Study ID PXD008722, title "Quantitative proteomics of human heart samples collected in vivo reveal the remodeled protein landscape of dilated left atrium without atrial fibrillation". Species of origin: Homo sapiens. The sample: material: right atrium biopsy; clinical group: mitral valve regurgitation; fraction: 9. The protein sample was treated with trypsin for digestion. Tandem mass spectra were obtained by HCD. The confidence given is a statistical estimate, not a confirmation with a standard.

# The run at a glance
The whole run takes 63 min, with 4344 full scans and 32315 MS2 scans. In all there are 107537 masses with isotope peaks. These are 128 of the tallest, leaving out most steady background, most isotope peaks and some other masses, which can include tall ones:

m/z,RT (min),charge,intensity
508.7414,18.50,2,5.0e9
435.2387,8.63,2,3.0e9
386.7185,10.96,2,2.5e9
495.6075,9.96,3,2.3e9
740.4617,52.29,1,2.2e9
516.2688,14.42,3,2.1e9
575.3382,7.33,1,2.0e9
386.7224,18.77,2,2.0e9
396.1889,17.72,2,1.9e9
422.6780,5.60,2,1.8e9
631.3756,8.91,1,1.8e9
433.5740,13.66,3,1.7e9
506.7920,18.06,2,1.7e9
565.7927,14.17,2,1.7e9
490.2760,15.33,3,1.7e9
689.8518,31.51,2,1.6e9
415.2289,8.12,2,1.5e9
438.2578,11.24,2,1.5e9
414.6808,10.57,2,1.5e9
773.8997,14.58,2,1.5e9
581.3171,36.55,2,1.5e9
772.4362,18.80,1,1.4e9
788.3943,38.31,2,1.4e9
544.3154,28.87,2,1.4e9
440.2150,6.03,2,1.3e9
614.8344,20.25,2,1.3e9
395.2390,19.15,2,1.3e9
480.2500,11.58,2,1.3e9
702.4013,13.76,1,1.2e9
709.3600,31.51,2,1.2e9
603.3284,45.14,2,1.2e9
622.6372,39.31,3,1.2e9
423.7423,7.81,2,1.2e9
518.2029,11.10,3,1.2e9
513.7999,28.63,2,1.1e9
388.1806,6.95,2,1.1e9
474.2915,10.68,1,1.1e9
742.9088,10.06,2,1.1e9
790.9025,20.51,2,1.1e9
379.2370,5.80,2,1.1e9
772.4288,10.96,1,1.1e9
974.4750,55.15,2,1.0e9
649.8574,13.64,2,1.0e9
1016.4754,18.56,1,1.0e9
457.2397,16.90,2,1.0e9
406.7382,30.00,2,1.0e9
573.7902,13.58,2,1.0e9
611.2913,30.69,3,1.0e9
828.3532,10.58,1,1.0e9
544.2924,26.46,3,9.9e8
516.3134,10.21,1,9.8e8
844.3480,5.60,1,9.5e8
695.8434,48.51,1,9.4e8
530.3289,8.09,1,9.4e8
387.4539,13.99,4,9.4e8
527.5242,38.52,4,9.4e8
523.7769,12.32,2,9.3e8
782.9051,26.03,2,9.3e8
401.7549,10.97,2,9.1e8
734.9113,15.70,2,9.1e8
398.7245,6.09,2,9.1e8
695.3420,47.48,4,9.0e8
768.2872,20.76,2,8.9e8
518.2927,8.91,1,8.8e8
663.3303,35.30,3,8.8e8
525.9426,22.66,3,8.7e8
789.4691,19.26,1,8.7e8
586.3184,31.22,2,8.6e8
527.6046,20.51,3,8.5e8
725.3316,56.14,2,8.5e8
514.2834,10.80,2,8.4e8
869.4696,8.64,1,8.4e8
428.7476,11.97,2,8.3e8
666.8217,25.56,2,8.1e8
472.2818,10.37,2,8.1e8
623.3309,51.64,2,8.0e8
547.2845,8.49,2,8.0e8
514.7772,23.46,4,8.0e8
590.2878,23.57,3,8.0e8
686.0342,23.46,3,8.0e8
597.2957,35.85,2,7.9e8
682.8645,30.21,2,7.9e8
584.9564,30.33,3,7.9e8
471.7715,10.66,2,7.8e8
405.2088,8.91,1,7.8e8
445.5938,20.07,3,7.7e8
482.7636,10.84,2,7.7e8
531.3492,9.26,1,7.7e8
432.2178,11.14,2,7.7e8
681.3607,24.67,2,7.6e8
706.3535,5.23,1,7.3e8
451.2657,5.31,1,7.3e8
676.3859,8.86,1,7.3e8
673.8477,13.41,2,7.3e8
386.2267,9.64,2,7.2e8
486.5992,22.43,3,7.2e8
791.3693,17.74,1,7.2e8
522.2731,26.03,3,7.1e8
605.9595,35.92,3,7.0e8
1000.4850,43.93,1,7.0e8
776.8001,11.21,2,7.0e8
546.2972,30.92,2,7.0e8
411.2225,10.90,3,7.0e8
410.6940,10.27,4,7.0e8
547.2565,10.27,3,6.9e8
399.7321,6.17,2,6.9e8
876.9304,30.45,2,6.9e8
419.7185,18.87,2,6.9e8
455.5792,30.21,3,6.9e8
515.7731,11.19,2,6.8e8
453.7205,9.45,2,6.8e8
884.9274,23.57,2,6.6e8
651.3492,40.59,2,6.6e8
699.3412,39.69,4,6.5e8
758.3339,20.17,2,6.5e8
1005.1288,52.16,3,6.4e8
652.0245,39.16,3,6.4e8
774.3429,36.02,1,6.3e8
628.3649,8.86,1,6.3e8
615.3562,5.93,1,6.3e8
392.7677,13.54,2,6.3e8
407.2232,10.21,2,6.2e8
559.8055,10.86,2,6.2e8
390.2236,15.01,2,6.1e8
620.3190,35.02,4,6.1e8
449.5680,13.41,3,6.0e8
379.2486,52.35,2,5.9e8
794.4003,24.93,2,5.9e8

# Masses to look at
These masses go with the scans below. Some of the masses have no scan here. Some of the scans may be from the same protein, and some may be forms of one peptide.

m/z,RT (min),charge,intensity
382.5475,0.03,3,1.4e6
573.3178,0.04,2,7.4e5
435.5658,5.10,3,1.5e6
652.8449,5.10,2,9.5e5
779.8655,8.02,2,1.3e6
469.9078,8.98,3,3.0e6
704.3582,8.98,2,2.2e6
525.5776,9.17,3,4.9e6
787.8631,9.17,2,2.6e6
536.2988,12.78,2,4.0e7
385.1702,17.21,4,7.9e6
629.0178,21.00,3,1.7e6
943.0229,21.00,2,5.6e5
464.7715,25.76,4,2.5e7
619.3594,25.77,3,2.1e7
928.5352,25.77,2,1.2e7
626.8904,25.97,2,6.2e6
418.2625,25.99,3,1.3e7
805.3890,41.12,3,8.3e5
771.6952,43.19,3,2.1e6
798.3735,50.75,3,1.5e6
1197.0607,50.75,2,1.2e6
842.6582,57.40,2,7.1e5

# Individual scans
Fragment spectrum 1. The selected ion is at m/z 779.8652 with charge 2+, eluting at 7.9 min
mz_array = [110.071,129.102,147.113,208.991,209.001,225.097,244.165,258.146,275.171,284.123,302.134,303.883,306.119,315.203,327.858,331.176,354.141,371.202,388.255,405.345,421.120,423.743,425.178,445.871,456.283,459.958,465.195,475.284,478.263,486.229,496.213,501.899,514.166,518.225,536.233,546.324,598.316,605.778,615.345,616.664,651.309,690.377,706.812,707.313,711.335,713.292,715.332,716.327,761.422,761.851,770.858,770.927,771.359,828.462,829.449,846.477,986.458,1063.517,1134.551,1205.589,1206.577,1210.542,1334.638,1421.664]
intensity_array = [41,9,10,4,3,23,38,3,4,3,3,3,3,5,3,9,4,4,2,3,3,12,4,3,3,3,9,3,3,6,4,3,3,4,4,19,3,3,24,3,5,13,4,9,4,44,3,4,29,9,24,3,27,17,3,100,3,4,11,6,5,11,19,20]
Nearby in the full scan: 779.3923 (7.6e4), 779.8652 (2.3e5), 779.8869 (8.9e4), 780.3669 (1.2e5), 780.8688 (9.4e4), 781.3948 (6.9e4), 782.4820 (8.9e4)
Peptide call: HSEAATAQREEW(ox)K - good, 90%
Source protein: Heterogeneous nuclear ribonucleoprotein D0 (HNRNPD, Q14103)
Labelled peaks:
147.11  y1 +K
1063.52  y8
1134.55  y9 +A
1205.59  y10 +A
1334.64  y11 +E
1421.66  y12 +S
711.34  y12^2+
225.10  b2 +HS
354.14  b3 +E
425.18  b4 +A
496.21  b5 +A
1210.54  b11
605.78  b11^2+
706.81  b12^2+ +W(ox)
129.10  y1-H2O
331.18  y2-H2O
770.86  parent-H2O^2+
771.36  parent-NH3^2+
110.07  immonium H

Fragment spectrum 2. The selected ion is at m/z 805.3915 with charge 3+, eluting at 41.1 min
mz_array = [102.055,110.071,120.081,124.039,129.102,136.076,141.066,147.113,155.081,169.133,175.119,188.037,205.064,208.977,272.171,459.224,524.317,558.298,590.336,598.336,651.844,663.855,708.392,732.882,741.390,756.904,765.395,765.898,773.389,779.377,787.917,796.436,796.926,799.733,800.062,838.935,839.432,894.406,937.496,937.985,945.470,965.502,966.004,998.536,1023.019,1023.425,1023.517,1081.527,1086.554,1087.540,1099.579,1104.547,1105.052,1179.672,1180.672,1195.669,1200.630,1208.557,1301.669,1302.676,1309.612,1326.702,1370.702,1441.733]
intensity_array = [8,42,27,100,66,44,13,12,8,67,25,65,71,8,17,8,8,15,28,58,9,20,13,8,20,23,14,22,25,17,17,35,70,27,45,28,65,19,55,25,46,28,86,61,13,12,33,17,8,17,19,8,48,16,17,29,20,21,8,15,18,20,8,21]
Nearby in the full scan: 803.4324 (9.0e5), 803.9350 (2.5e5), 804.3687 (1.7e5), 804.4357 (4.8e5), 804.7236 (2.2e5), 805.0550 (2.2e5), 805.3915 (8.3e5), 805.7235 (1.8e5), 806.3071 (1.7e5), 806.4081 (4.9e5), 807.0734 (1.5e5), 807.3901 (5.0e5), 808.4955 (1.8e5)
Peptide call: GM(ox)YDGPVFDLTTTPKGGTPAGSAR with an M+2 precursor - firm, 99%
Source protein: Dihydropyrimidinase-related protein 3 (DPYSL3, Q14195)
Labelled peaks:
175.12  y1 +R
558.30  y6
773.39  y9 +GGT
998.54  y11 +PK
1099.58  y12 +T
1200.63  y13 +T
1301.67  y14 +T
765.40  y16^2+ +DL
838.94  y17^2+ +F
965.50  y20^2+ +GPV
1023.02  y21^2+ +D
1104.55  y22^2+ +Y
205.06  b2 +GM(ox)
141.07  b2-CH4SO
459.22  internal PVFD
120.08  immonium F
136.08  immonium Y
765.90  y16^2+ isotope
839.43  y17^2+ isotope
966.00  y20^2+ isotope
1023.52  y21^2+ isotope
1105.05  y22^2+ isotope
1302.68  y14 isotope

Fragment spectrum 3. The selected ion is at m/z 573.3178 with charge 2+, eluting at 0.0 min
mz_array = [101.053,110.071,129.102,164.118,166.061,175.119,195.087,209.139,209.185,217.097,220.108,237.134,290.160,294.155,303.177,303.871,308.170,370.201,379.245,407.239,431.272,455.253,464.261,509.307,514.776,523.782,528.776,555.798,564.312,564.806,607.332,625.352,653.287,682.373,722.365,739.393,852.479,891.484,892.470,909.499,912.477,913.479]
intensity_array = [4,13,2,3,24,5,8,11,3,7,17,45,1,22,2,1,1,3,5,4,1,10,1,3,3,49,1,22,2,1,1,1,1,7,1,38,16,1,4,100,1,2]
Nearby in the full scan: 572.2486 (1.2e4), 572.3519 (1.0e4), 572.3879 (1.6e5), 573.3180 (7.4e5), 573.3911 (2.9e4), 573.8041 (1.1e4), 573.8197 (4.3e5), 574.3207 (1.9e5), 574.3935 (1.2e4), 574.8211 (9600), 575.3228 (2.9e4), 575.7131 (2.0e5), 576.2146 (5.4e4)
Peptide call: VHGIGGGHKQR - firm, 99%
Source protein: Large ribosomal subunit protein uL2m (MRPL2, Q5T653)
Labelled peaks:
175.12  y1 +R
303.18  y2 +Q
431.27  y3 +K
625.35  y5 +GH
682.37  y6 +G
739.39  y7 +G
370.20  y7^2+
852.48  y8 +I
909.50  y9 +G
455.25  y9^2+
523.78  y10^2+ +H
237.13  b2 +VH
294.16  b3 +G
407.24  b4 +I
464.26  b5 +G
722.37  y7-NH3
892.47  y9-NH3
209.14  a2
379.25  a4
564.31  parent-H2O^2+
564.81  parent-NH3^2+
195.09  internal HG
308.17  internal HGI
110.07  immonium H

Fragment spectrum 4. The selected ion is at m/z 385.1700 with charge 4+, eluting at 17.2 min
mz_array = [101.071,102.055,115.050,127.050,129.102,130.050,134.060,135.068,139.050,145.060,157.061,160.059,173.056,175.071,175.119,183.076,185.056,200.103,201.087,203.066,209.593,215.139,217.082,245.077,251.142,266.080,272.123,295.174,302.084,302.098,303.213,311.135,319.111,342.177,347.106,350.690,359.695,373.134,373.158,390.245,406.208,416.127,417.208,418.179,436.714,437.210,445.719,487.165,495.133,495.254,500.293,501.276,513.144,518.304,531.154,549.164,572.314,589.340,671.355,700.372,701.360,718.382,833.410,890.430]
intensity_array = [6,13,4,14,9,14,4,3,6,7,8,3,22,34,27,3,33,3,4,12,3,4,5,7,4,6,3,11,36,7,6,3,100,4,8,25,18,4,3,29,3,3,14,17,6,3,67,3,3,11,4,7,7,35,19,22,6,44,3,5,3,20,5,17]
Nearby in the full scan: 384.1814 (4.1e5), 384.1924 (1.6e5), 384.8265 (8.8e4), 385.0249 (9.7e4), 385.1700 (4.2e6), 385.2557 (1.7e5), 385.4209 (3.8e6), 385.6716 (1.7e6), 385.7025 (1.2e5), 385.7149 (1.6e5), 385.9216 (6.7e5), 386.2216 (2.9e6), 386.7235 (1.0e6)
Peptide call: none found

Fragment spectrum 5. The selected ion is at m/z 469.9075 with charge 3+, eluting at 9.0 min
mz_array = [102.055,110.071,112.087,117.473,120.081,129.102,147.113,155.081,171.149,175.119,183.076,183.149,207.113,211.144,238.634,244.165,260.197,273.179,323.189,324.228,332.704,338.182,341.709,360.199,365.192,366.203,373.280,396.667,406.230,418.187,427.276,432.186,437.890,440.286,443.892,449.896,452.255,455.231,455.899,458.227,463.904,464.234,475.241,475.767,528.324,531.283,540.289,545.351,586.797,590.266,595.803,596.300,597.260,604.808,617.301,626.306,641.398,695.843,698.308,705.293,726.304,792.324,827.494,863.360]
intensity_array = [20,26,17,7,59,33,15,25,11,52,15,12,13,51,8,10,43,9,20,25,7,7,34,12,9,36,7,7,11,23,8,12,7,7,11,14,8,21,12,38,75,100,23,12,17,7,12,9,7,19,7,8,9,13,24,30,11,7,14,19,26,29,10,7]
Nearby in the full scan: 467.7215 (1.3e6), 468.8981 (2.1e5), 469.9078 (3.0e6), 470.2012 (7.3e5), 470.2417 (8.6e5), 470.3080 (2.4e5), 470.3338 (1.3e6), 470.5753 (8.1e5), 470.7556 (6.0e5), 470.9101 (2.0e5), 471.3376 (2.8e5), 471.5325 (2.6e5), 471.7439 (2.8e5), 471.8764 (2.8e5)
Peptide call: (pyro)-QAEEREHTLRR - firm, 99%
Source protein: TRIO and F-actin-binding protein (TRIOBP, Q9H2D6)
Labelled peaks:
175.12  y1 +R
545.35  y4 +TLR
273.18  y4^2+
341.71  y5^2+ +H
406.23  y6^2+ +E
366.20  y8^3+ +ER
183.08  b2 +(pyro)-QA
597.26  b5 +EER
726.30  b6 +E
863.36  b7 +H
432.19  b7^2+
617.30  b10^2+ +TLR
427.28  y3-NH3
528.32  y4-NH3
332.70  y5-H2O^2+
475.77  y7-NH3^2+
540.29  y8-NH3^2+
604.81  y9-NH3^2+
155.08  a2
698.31  a6
463.90  parent-H2O^3+
464.23  parent-NH3^3+
102.06  immonium E
110.07  immonium H
112.09  immonium R-NH3

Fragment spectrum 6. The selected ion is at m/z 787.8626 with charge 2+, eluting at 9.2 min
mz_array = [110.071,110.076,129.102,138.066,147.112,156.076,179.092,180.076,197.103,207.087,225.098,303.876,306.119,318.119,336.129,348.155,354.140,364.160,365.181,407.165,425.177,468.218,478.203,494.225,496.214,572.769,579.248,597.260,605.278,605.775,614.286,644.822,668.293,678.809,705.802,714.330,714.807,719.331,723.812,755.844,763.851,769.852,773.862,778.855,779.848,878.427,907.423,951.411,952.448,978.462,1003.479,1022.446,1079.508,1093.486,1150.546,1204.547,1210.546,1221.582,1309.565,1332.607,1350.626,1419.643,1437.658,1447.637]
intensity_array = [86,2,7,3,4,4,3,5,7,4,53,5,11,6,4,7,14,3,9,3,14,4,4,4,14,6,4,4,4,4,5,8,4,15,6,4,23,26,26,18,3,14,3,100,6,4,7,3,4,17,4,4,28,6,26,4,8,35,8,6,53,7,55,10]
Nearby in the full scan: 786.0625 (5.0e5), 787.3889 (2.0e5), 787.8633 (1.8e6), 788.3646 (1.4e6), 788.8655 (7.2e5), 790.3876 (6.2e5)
Relative to scan 1, this peptide measures about 15.99 Da heavier. Shared peaks include that scan's b2, b3, b4, b5, b11, b11^2+ and y1. Moved by the same mass, divided by the ion's charge: that scan's b12^2+ to 714.81, y8 to 1079.51, y9 to 1150.55, y10 to 1221.58, y11 to 1350.63.
Peptide call: HSEAATAQREEW(diox)K - good, 90%
Source protein: Heterogeneous nuclear ribonucleoprotein D0 (HNRNPD, Q14103)
Labelled peaks:
147.11  y1 +K
365.18  y2 +W(diox)
494.23  y3 +E
907.42  y6 +QRE
978.46  y7 +A
1079.51  y8 +T
1150.55  y9 +A
1221.58  y10 +A
1350.63  y11 +E
1437.66  y12 +S
719.33  y12^2+
225.10  b2 +HS
354.14  b3 +E
425.18  b4 +A
496.21  b5 +A
597.26  b6 +T
668.29  b7 +A
952.45  b9 +QR
1210.55  b11 +EE
605.78  b11^2+
714.81  b12^2+ +W(diox)
129.10  y1-H2O
348.16  y2-NH3
1204.55  y10-NH3
1332.61  y11-H2O
1419.64  y12-H2O
207.09  b2-H2O
336.13  b3-H2O
407.17  b4-H2O
478.20  b5-H2O
579.25  b6-H2O
468.22  b9-NH3^2+
705.80  b12-H2O^2+
197.10  a2
778.86  parent-H2O^2+
110.07  immonium H

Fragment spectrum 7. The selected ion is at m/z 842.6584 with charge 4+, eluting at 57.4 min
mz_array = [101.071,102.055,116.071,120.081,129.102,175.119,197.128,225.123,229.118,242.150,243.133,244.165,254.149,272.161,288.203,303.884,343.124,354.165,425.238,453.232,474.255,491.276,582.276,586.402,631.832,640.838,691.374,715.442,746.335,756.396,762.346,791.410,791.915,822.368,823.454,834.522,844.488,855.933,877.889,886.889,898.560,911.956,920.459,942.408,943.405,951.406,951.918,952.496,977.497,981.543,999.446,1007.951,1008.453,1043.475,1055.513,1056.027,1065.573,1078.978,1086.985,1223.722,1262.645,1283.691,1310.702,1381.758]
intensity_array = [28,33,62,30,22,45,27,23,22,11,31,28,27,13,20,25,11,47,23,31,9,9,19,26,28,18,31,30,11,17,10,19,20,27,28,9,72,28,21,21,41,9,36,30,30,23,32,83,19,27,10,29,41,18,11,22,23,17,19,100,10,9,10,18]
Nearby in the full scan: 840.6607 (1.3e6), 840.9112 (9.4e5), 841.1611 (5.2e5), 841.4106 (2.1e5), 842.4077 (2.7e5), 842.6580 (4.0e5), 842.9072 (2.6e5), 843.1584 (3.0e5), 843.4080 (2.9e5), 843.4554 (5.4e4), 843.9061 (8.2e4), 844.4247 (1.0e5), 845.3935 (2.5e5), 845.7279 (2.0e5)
Peptide call: Q(deam)VEQEKC(cam)ELQAALEEAEASLEHEEGKILR - tentative, 50%; or QVEQ(deam)EKC(cam)ELQAALEEAEASLEHEEGKILR - speculative, 10%; or QVEQEKC(cam)ELQ(deam)AALEEAEASLEHEEGKILR - speculative, 10%; or QVEQEKC(cam)ELQAALEEAEASLEHEEGKILR with an M+1 precursor - speculative, 5%
Source protein: Myosin-2 (MYH2, Q9UKX2) (or a close relative), if the peptide is right
Labelled peaks (best match):
175.12  y1 +R
288.20  y2 +L
586.40  y5 +GKI
715.44  y6 +E
844.49  y7 +E
981.54  y8 +H
491.28  y8^2+
1310.70  y11 +SLE
691.37  y12^2+ +A
791.41  y14^2+ +AE
855.93  y15^2+ +E
920.46  y16^2+ +E
229.12  b2 +Q(deam)V
102.06  a1
254.15  internal ASL-H2O
272.16  internal ASL
101.07  immonium Q
791.92  y14^2+ isotope

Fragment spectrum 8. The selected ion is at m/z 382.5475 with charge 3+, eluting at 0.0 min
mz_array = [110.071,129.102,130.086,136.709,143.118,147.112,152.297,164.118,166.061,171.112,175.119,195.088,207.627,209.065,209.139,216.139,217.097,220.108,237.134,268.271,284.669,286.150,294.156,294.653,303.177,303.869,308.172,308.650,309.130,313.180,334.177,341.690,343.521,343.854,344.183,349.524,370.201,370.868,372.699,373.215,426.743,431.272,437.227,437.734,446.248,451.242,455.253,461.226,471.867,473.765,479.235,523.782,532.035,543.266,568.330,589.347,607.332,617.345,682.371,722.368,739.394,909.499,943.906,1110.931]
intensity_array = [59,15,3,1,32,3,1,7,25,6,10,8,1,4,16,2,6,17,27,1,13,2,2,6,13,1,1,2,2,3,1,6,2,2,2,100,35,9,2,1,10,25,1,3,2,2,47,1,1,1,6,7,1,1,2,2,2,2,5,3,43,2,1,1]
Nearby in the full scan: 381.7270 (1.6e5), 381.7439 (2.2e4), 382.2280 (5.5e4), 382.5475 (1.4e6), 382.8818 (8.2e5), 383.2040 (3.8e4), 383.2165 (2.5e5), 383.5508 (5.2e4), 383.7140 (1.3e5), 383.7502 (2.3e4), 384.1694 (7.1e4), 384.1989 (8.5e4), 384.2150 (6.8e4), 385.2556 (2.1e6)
Same neutral mass as scan 3, at another charge and at about the same time. Shared peaks include scan 3's y2, y3, y6, y7, y7^2+, y9, y9^2+ and y10^2+.
Peptide call: VHGIGGGHKQR - firm, 99%
Source protein: Large ribosomal subunit protein uL2m (MRPL2, Q5T653)
Labelled peaks:
175.12  y1 +R
303.18  y2 +Q
431.27  y3 +K
216.14  y3^2+
568.33  y4 +H
284.67  y4^2+
313.18  y5^2+ +G
682.37  y6 +G
341.69  y6^2+
739.39  y7 +G
370.20  y7^2+
426.74  y8^2+ +I
909.50  y9 +G
455.25  y9^2+
523.78  y10^2+ +H
349.52  y10^3+
237.13  b2 +VH
294.16  b3 +G
286.15  y2-NH3
207.63  y3-NH3^2+
722.37  y7-NH3
446.25  b5-H2O
209.14  a2
143.12  internal GI-CO
171.11  internal GI
195.09  internal HG
308.17  internal HGI
309.13  internal GGGH
451.24  internal GHKQ
110.07  immonium H

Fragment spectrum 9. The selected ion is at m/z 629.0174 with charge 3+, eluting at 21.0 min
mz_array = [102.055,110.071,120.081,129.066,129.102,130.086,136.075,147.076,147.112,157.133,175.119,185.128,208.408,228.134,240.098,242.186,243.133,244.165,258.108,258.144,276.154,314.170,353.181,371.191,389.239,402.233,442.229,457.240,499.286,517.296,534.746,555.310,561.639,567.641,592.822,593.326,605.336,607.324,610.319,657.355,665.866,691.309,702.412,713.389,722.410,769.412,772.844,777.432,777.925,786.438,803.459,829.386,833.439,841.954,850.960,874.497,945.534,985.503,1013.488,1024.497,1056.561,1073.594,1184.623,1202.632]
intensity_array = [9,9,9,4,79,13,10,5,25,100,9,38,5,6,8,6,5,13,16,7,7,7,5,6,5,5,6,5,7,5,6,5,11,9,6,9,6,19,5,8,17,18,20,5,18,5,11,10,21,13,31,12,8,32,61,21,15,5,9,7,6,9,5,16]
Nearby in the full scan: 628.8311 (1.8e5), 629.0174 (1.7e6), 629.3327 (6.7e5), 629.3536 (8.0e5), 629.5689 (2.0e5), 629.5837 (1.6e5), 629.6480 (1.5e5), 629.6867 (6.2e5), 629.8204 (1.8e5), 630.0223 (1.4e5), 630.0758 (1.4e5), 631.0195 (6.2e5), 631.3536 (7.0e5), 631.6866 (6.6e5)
Peptide call: AIEQLKEQAATGKQLEK - firm, 99%
Source protein: Eukaryotic translation initiation factor 2A (EIF2A, Q9BY44)
Labelled peaks:
147.11  y1 +K
276.15  y2 +E
389.24  y3 +L
517.30  y4 +Q
702.41  y6 +GK
803.46  y7 +T
402.23  y7^2+
874.50  y8 +A
945.53  y9 +A
1073.59  y10 +Q
1202.63  y11 +E
665.87  y12^2+ +K
722.41  y13^2+ +L
786.44  y14^2+ +Q
850.96  y15^2+ +E
567.64  y15^3+
605.34  y16^3+ +I
185.13  b2 +AI
314.17  b3 +E
442.23  b4 +Q
555.31  b5 +L
129.10  y1-H2O
130.09  y1-NH3
258.14  y2-H2O
499.29  y4-H2O
1056.56  y10-NH3
1184.62  y11-H2O
657.36  y12-NH3^2+
777.43  y14-H2O^2+
777.93  y14-NH3^2+
841.95  y15-H2O^2+
157.13  a2
240.10  internal EQ-H2O
242.19  internal LK
243.13  internal IE
258.11  internal EQ
353.18  internal IEQ-H2O
371.19  internal IEQ
457.24  internal KEQA
102.06  immonium E

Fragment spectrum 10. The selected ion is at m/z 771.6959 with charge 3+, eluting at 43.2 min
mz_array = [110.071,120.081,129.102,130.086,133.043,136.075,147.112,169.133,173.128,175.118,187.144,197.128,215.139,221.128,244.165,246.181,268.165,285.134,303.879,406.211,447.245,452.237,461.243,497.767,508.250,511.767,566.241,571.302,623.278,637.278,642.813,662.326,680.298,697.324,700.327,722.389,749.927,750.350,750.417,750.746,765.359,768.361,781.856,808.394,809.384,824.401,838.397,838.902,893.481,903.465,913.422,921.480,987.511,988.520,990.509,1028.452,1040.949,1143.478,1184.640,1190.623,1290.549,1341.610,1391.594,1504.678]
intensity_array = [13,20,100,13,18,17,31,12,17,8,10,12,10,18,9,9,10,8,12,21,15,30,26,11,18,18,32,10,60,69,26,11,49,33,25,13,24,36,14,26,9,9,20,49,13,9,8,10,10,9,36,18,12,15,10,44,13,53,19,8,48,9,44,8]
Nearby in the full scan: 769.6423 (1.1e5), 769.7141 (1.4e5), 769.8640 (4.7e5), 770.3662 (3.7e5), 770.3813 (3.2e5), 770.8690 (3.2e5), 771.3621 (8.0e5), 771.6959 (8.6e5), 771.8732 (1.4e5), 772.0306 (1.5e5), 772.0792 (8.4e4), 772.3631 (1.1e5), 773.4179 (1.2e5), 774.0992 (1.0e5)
Peptide call: RYSTN(deam)GKITFDDYIAC(cam)C(cam)VK with an M+1 precursor - good, 90%
Source protein: Sorcin (SRI, P30626)
Labelled peaks:
147.11  y1 +K
246.18  y2 +V
406.21  y3 +C(cam)
566.24  y4 +C(cam)
637.28  y5 +A
913.42  y7 +YI
1028.45  y8 +D
1143.48  y9 +D
1290.55  y10 +F
1391.59  y11 +T
1504.68  y12 +I
508.25  b4
623.28  b5 +N(deam)
680.30  b6 +G
808.39  b7 +K
921.48  b8 +I
461.24  b8^2+
511.77  b9^2+ +T
642.81  b11^2+ +FD
700.33  b12^2+ +D
781.86  b13^2+ +Y
838.40  b14^2+ +I
129.10  y1-H2O
130.09  y1-NH3
903.47  b8-H2O
452.24  b8-H2O^2+
893.48  a8
765.36  parent-H2O^3+
187.14  internal IT-CO
197.13  internal IT-H2O
215.14  internal IT
120.08  immonium F
133.04  immonium C(cam)
136.08  immonium Y
838.90  b14^2+ isotope

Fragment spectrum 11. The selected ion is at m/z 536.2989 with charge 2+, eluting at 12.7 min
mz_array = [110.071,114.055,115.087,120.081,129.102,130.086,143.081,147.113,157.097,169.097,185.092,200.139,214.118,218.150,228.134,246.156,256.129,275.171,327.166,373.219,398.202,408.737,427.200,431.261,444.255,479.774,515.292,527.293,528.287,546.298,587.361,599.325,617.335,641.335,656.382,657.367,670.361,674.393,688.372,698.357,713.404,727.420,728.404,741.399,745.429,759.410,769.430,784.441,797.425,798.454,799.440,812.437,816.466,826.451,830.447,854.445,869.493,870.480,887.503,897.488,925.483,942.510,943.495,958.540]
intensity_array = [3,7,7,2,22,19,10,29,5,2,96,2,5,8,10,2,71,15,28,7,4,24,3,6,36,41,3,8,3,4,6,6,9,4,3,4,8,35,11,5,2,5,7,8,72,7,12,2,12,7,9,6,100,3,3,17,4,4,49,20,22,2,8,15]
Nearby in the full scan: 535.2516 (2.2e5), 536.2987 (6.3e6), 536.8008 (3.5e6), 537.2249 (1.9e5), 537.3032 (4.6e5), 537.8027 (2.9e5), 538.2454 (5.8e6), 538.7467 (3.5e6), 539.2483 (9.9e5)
Peptide call: (ac)-AAAAASRGVGAK - firm, 99%
Source protein: NADH dehydrogenase [ubiquinone] 1 alpha subcomplex subunit 2 (NDUFA2, O43678)
Labelled peaks:
147.11  y1 +K
218.15  y2 +A
275.17  y3 +G
431.26  y5 +GV
587.36  y6 +R
674.39  y7 +S
745.43  y8 +A
373.22  y8^2+
816.47  y9 +A
408.74  y9^2+
887.50  y10 +A
444.26  y10^2+
958.54  y11 +A
479.77  y11^2+
114.06  b1 +(ac)-A
185.09  b2 +A
256.13  b3 +A
327.17  b4 +A
398.20  b5 +A
641.34  b7 +SR
698.36  b8 +G
797.43  b9 +V
854.45  b10 +G
925.48  b11 +A
129.10  y1-H2O
130.09  y1-NH3
200.14  y2-H2O
656.38  y7-H2O
657.37  y7-NH3
727.42  y8-H2O
728.40  y8-NH3
798.45  y9-H2O
799.44  y9-NH3
869.49  y10-H2O
870.48  y10-NH3
157.10  a2
228.13  a3
670.36  a8
769.43  a9
826.45  a10
897.49  a11
527.29  parent-H2O^2+
115.09  internal AA-CO
143.08  internal AA
214.12  internal AAA

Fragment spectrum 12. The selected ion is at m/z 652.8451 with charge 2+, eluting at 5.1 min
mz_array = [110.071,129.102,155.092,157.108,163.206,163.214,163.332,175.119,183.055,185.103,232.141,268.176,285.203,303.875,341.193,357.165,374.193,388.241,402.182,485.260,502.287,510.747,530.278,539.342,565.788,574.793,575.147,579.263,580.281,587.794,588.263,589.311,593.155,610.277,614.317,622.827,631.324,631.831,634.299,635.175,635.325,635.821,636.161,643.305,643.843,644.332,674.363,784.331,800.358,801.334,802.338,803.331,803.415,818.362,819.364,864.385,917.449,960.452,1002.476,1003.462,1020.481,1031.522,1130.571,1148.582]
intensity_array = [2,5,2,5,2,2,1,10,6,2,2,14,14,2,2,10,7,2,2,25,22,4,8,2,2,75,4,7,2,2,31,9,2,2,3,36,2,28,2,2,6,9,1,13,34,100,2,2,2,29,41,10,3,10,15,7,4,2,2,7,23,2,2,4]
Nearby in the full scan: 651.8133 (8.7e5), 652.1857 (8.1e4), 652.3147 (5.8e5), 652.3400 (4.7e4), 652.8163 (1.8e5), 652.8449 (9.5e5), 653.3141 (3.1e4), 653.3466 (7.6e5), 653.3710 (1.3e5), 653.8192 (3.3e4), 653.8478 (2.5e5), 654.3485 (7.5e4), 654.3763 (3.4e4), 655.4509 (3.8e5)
Peptide call: KRPYEENRGR - firm, 99%
Source protein: Heterogeneous nuclear ribonucleoprotein U-like protein 1 (HNRNPUL1, Q9BUJ2)
Labelled peaks:
175.12  y1 +R
232.14  y2 +G
388.24  y3 +R
502.29  y4 +N
631.32  y5 +E
1020.48  y8 +PYE
510.75  y8^2+
285.20  b2 +KR
674.36  b5 +PYE
917.45  b7 +EN
1130.57  b9 +RG
565.79  b9^2+
157.11  y1-H2O
485.26  y4-NH3
1002.48  y8-H2O
1003.46  y8-NH3
580.28  y9-NH3^2+
268.18  b2-NH3
643.84  parent-H2O^2+
644.33  parent-NH3^2+

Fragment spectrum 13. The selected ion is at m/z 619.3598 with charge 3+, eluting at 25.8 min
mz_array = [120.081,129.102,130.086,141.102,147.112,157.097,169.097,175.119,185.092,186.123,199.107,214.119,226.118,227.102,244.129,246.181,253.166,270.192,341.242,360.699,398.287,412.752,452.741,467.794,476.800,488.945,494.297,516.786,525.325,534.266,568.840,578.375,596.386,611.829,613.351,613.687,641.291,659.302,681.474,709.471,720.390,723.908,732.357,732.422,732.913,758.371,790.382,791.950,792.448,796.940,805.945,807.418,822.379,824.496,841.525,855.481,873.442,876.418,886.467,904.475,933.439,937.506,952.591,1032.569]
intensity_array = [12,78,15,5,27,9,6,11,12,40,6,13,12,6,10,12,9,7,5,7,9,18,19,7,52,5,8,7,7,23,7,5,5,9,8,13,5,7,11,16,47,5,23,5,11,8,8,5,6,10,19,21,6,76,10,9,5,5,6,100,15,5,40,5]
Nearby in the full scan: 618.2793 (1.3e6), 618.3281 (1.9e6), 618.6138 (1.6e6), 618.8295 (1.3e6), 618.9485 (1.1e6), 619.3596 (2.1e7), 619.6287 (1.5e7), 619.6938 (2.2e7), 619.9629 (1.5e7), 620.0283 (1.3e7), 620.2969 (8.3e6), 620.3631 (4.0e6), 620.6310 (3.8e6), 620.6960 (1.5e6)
Peptide call: IRKPTLDKPSPETFVK - firm, 99%
Source protein: Very-long-chain 3-oxoacyl-CoA reductase (HSD17B12, Q53GQ0)
Labelled peaks:
147.11  y1 +K
246.18  y2 +V
494.30  y4 +TF
720.39  y6 +PE
360.70  y6^2+
807.42  y7 +S
904.48  y8 +P
452.74  y8^2+
1032.57  y9 +K
516.79  y9^2+
270.19  b2 +IR
398.29  b3 +K
596.39  b5 +PT
709.47  b6 +L
824.50  b7 +D
412.75  b7^2+
952.59  b8 +K
476.80  b8^2+
525.33  b9^2+ +P
568.84  b10^2+ +S
805.95  b14^2+
855.48  b15^2+ +V
129.10  y1-H2O
130.09  y1-NH3
886.47  y8-H2O
253.17  b2-NH3
578.38  b5-H2O
467.79  b8-H2O^2+
796.94  b14-H2O^2+
681.47  a6
613.35  parent-H2O^3+
613.69  parent-NH3^3+
157.10  internal PS-CO
185.09  internal PS
199.11  internal PT
227.10  internal PE
244.13  internal DK
659.30  internal PSPETF
120.08  immonium F

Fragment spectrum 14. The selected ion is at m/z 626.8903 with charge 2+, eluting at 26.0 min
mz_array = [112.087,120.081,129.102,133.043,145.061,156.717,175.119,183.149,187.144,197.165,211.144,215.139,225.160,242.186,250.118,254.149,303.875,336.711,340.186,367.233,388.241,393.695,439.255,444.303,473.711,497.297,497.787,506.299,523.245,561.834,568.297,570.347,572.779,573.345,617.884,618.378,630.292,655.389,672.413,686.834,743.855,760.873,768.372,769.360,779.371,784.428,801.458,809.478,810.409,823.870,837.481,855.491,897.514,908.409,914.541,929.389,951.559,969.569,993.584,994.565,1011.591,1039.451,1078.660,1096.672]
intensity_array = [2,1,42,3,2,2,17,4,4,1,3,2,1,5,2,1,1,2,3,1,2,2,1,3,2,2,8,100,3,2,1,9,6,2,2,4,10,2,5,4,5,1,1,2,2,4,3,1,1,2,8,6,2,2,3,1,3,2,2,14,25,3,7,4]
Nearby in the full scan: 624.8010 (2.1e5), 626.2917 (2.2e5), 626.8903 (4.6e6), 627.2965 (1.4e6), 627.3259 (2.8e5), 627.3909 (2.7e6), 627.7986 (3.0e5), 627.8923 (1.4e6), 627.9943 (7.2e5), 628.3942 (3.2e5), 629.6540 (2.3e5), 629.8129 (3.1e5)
Peptide call: LKPLEVELRR - firm, 99%
Source protein: Transmembrane emp24 domain-containing protein 10 (TMED10, P49755)
Labelled peaks:
175.12  y1 +R
444.30  y3 +LR
573.35  y4 +E
672.41  y5 +V
336.71  y5^2+
801.46  y6 +E
914.54  y7 +L
1011.59  y8 +P
506.30  y8^2+
570.35  y9^2+ +K
242.19  b2 +LK
809.48  b7
1078.66  b9 +LR
655.39  y5-NH3
784.43  y6-NH3
897.51  y7-NH3
993.58  y8-H2O
994.57  y8-NH3
497.30  y8-H2O^2+
497.79  y8-NH3^2+
561.83  y9-NH3^2+
225.16  b2-NH3
617.88  parent-H2O^2+
618.38  parent-NH3^2+
183.15  internal PL-CO
211.14  internal PL
340.19  internal PLE
439.26  internal PLEV
568.30  internal PLEVE
112.09  immonium R-NH3

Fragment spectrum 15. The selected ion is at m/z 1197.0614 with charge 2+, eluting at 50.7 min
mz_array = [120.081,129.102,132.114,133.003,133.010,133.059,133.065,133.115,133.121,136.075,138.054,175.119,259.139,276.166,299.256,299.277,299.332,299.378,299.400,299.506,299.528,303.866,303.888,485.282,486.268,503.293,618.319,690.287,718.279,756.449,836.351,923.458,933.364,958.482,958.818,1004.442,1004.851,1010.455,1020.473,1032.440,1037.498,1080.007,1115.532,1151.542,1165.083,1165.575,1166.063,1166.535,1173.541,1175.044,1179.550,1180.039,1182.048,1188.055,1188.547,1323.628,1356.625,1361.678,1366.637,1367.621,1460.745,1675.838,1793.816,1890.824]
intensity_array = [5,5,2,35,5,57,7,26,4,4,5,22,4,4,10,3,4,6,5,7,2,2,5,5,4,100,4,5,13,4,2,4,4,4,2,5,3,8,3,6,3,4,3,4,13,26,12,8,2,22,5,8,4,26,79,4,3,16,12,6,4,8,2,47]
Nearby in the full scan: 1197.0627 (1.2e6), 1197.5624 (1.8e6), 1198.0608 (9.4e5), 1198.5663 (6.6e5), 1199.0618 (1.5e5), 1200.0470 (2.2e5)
Peptide call: YAFGQETNVPLNNFSADQVTR and a sodium ion in place of a proton (+21.982 Da), position not fixed by the fragments - good, 90%
Source protein: NADH dehydrogenase [ubiquinone] 1 alpha subcomplex subunit 2 (NDUFA2, O43678)
Labelled peaks:
175.12  y1 +R
276.17  y2 +T
503.29  y4 +QV
618.32  y5 +D
923.46  y8 +FSA
1037.50  y9 +N
1151.54  y10 +N
1361.68  y12 +PL
1460.75  y13 +V
1675.84  y15 +TN
1080.01  y19^2+
1115.53  y20^2+ +A
718.28  b6
933.36  b8 +TN
1032.44  b9 +V
1356.63  b12 +PLN
1890.82  b17
259.14  y2-NH3
485.28  y4-H2O
486.27  y4-NH3
1020.47  y9-NH3
690.29  a6
1004.44  a9
1188.06  parent-H2O^2+
1188.55  parent-NH3^2+
120.08  immonium F
136.08  immonium Y

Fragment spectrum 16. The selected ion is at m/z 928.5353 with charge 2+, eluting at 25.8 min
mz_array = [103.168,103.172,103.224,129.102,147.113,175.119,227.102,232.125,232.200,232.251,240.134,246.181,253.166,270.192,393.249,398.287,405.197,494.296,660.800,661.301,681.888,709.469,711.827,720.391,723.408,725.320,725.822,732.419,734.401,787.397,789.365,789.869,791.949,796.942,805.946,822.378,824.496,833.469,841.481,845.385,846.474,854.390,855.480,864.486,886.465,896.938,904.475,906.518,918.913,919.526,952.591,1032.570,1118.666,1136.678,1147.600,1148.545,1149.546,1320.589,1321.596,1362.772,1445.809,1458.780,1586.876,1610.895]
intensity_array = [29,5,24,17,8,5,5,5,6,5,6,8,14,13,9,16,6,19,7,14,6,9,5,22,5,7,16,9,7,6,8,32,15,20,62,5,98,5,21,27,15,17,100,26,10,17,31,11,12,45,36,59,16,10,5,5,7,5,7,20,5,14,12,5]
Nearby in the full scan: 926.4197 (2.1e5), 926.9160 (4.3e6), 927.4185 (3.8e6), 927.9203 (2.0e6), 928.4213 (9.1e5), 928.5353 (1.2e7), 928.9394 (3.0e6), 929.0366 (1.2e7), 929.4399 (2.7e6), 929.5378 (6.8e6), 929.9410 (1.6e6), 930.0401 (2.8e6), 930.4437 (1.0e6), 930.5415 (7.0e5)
The same neutral mass as scan 13, in a different charge state and at about the same time. The peaks in common include scan 13's b14^2+, b15^2+, y1, y2, y4, y6, y8 and y9.
Peptide call: IRKPTLDKPSPETFVK - firm, 99%
Source protein: Very-long-chain 3-oxoacyl-CoA reductase (HSD17B12, Q53GQ0)
Labelled peaks:
147.11  y1 +K
246.18  y2 +V
393.25  y3 +F
494.30  y4 +T
720.39  y6 +PE
904.48  y8 +PS
1032.57  y9 +K
1147.60  y10 +D
1458.78  y13 +PTL
1586.88  y14 +K
270.19  b2 +IR
398.29  b3 +K
709.47  b6 +PTL
824.50  b7 +D
952.59  b8 +K
1136.68  b10 +PS
1362.77  b12 +PE
681.89  b12^2+
732.42  b13^2+ +T
1610.90  b14 +F
805.95  b14^2+
855.48  b15^2+ +V
129.10  y1-H2O
886.47  y8-H2O
253.17  b2-NH3
1118.67  b10-H2O
1445.81  b13-H2O
723.41  b13-H2O^2+
796.94  b14-H2O^2+
846.47  b15-H2O^2+
919.53  parent-H2O^2+
227.10  internal PE

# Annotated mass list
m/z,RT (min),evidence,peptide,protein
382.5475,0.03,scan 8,VHGIGGGHKQR,MRPL2
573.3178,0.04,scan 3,VHGIGGGHKQR,MRPL2
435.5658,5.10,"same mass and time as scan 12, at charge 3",KRPYEENRGR,HNRNPUL1
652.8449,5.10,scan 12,KRPYEENRGR,HNRNPUL1
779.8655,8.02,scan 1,HSEAATAQREEW(ox)K,HNRNPD
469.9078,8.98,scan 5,(pyro)-QAEEREHTLRR,TRIOBP
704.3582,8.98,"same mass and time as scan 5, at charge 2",(pyro)-QAEEREHTLRR,TRIOBP
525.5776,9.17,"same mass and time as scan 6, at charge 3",HSEAATAQREEW(diox)K,HNRNPD
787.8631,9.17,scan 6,HSEAATAQREEW(diox)K,HNRNPD
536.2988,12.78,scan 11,(ac)-AAAAASRGVGAK,NDUFA2
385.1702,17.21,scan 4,no label,-
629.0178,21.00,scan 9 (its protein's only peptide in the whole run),AIEQLKEQAATGKQLEK,EIF2A (rests on one peptide)
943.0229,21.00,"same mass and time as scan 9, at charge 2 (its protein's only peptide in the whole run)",AIEQLKEQAATGKQLEK,EIF2A (rests on one peptide)
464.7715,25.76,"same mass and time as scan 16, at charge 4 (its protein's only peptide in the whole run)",IRKPTLDKPSPETFVK,HSD17B12 (rests on one peptide)
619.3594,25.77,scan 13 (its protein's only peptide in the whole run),IRKPTLDKPSPETFVK,HSD17B12 (rests on one peptide)
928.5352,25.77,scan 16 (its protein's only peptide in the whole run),IRKPTLDKPSPETFVK,HSD17B12 (rests on one peptide)
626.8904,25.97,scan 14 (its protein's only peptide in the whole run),LKPLEVELRR,TMED10 (rests on one peptide)
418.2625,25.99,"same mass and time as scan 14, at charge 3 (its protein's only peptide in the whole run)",LKPLEVELRR,TMED10 (rests on one peptide)
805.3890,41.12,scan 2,GM(ox)YDGPVFDLTTTPKGGTPAGSAR with an M+2 precursor,DPYSL3
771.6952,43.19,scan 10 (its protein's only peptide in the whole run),RYSTN(deam)GKITFDDYIAC(cam)C(cam)VK with an M+1 precursor,SRI (rests on one peptide)
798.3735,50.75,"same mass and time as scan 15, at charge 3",YAFGQETNVPLNNFSADQVTR with a sodium ion in place of a proton (+21.982 Da); the site is not settled,NDUFA2
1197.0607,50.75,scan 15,YAFGQETNVPLNNFSADQVTR + a sodium ion in place of a proton (+21.982 Da) (site open),NDUFA2
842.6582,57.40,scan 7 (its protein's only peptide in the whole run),Q(deam)VEQEKC(cam)ELQAALEEAEASLEHEEGKILR (uncertain),"MYH2 (or a close relative), if the peptide is right (rests on one peptide)"

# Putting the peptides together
- Scans 11 and 15: 2 peptides of NADH dehydrogenase [ubiquinone] 1 alpha subcomplex subunit 2 (NDUFA2, O43678). These scans cover residues 2-13 and 69-89 of its 99 residues.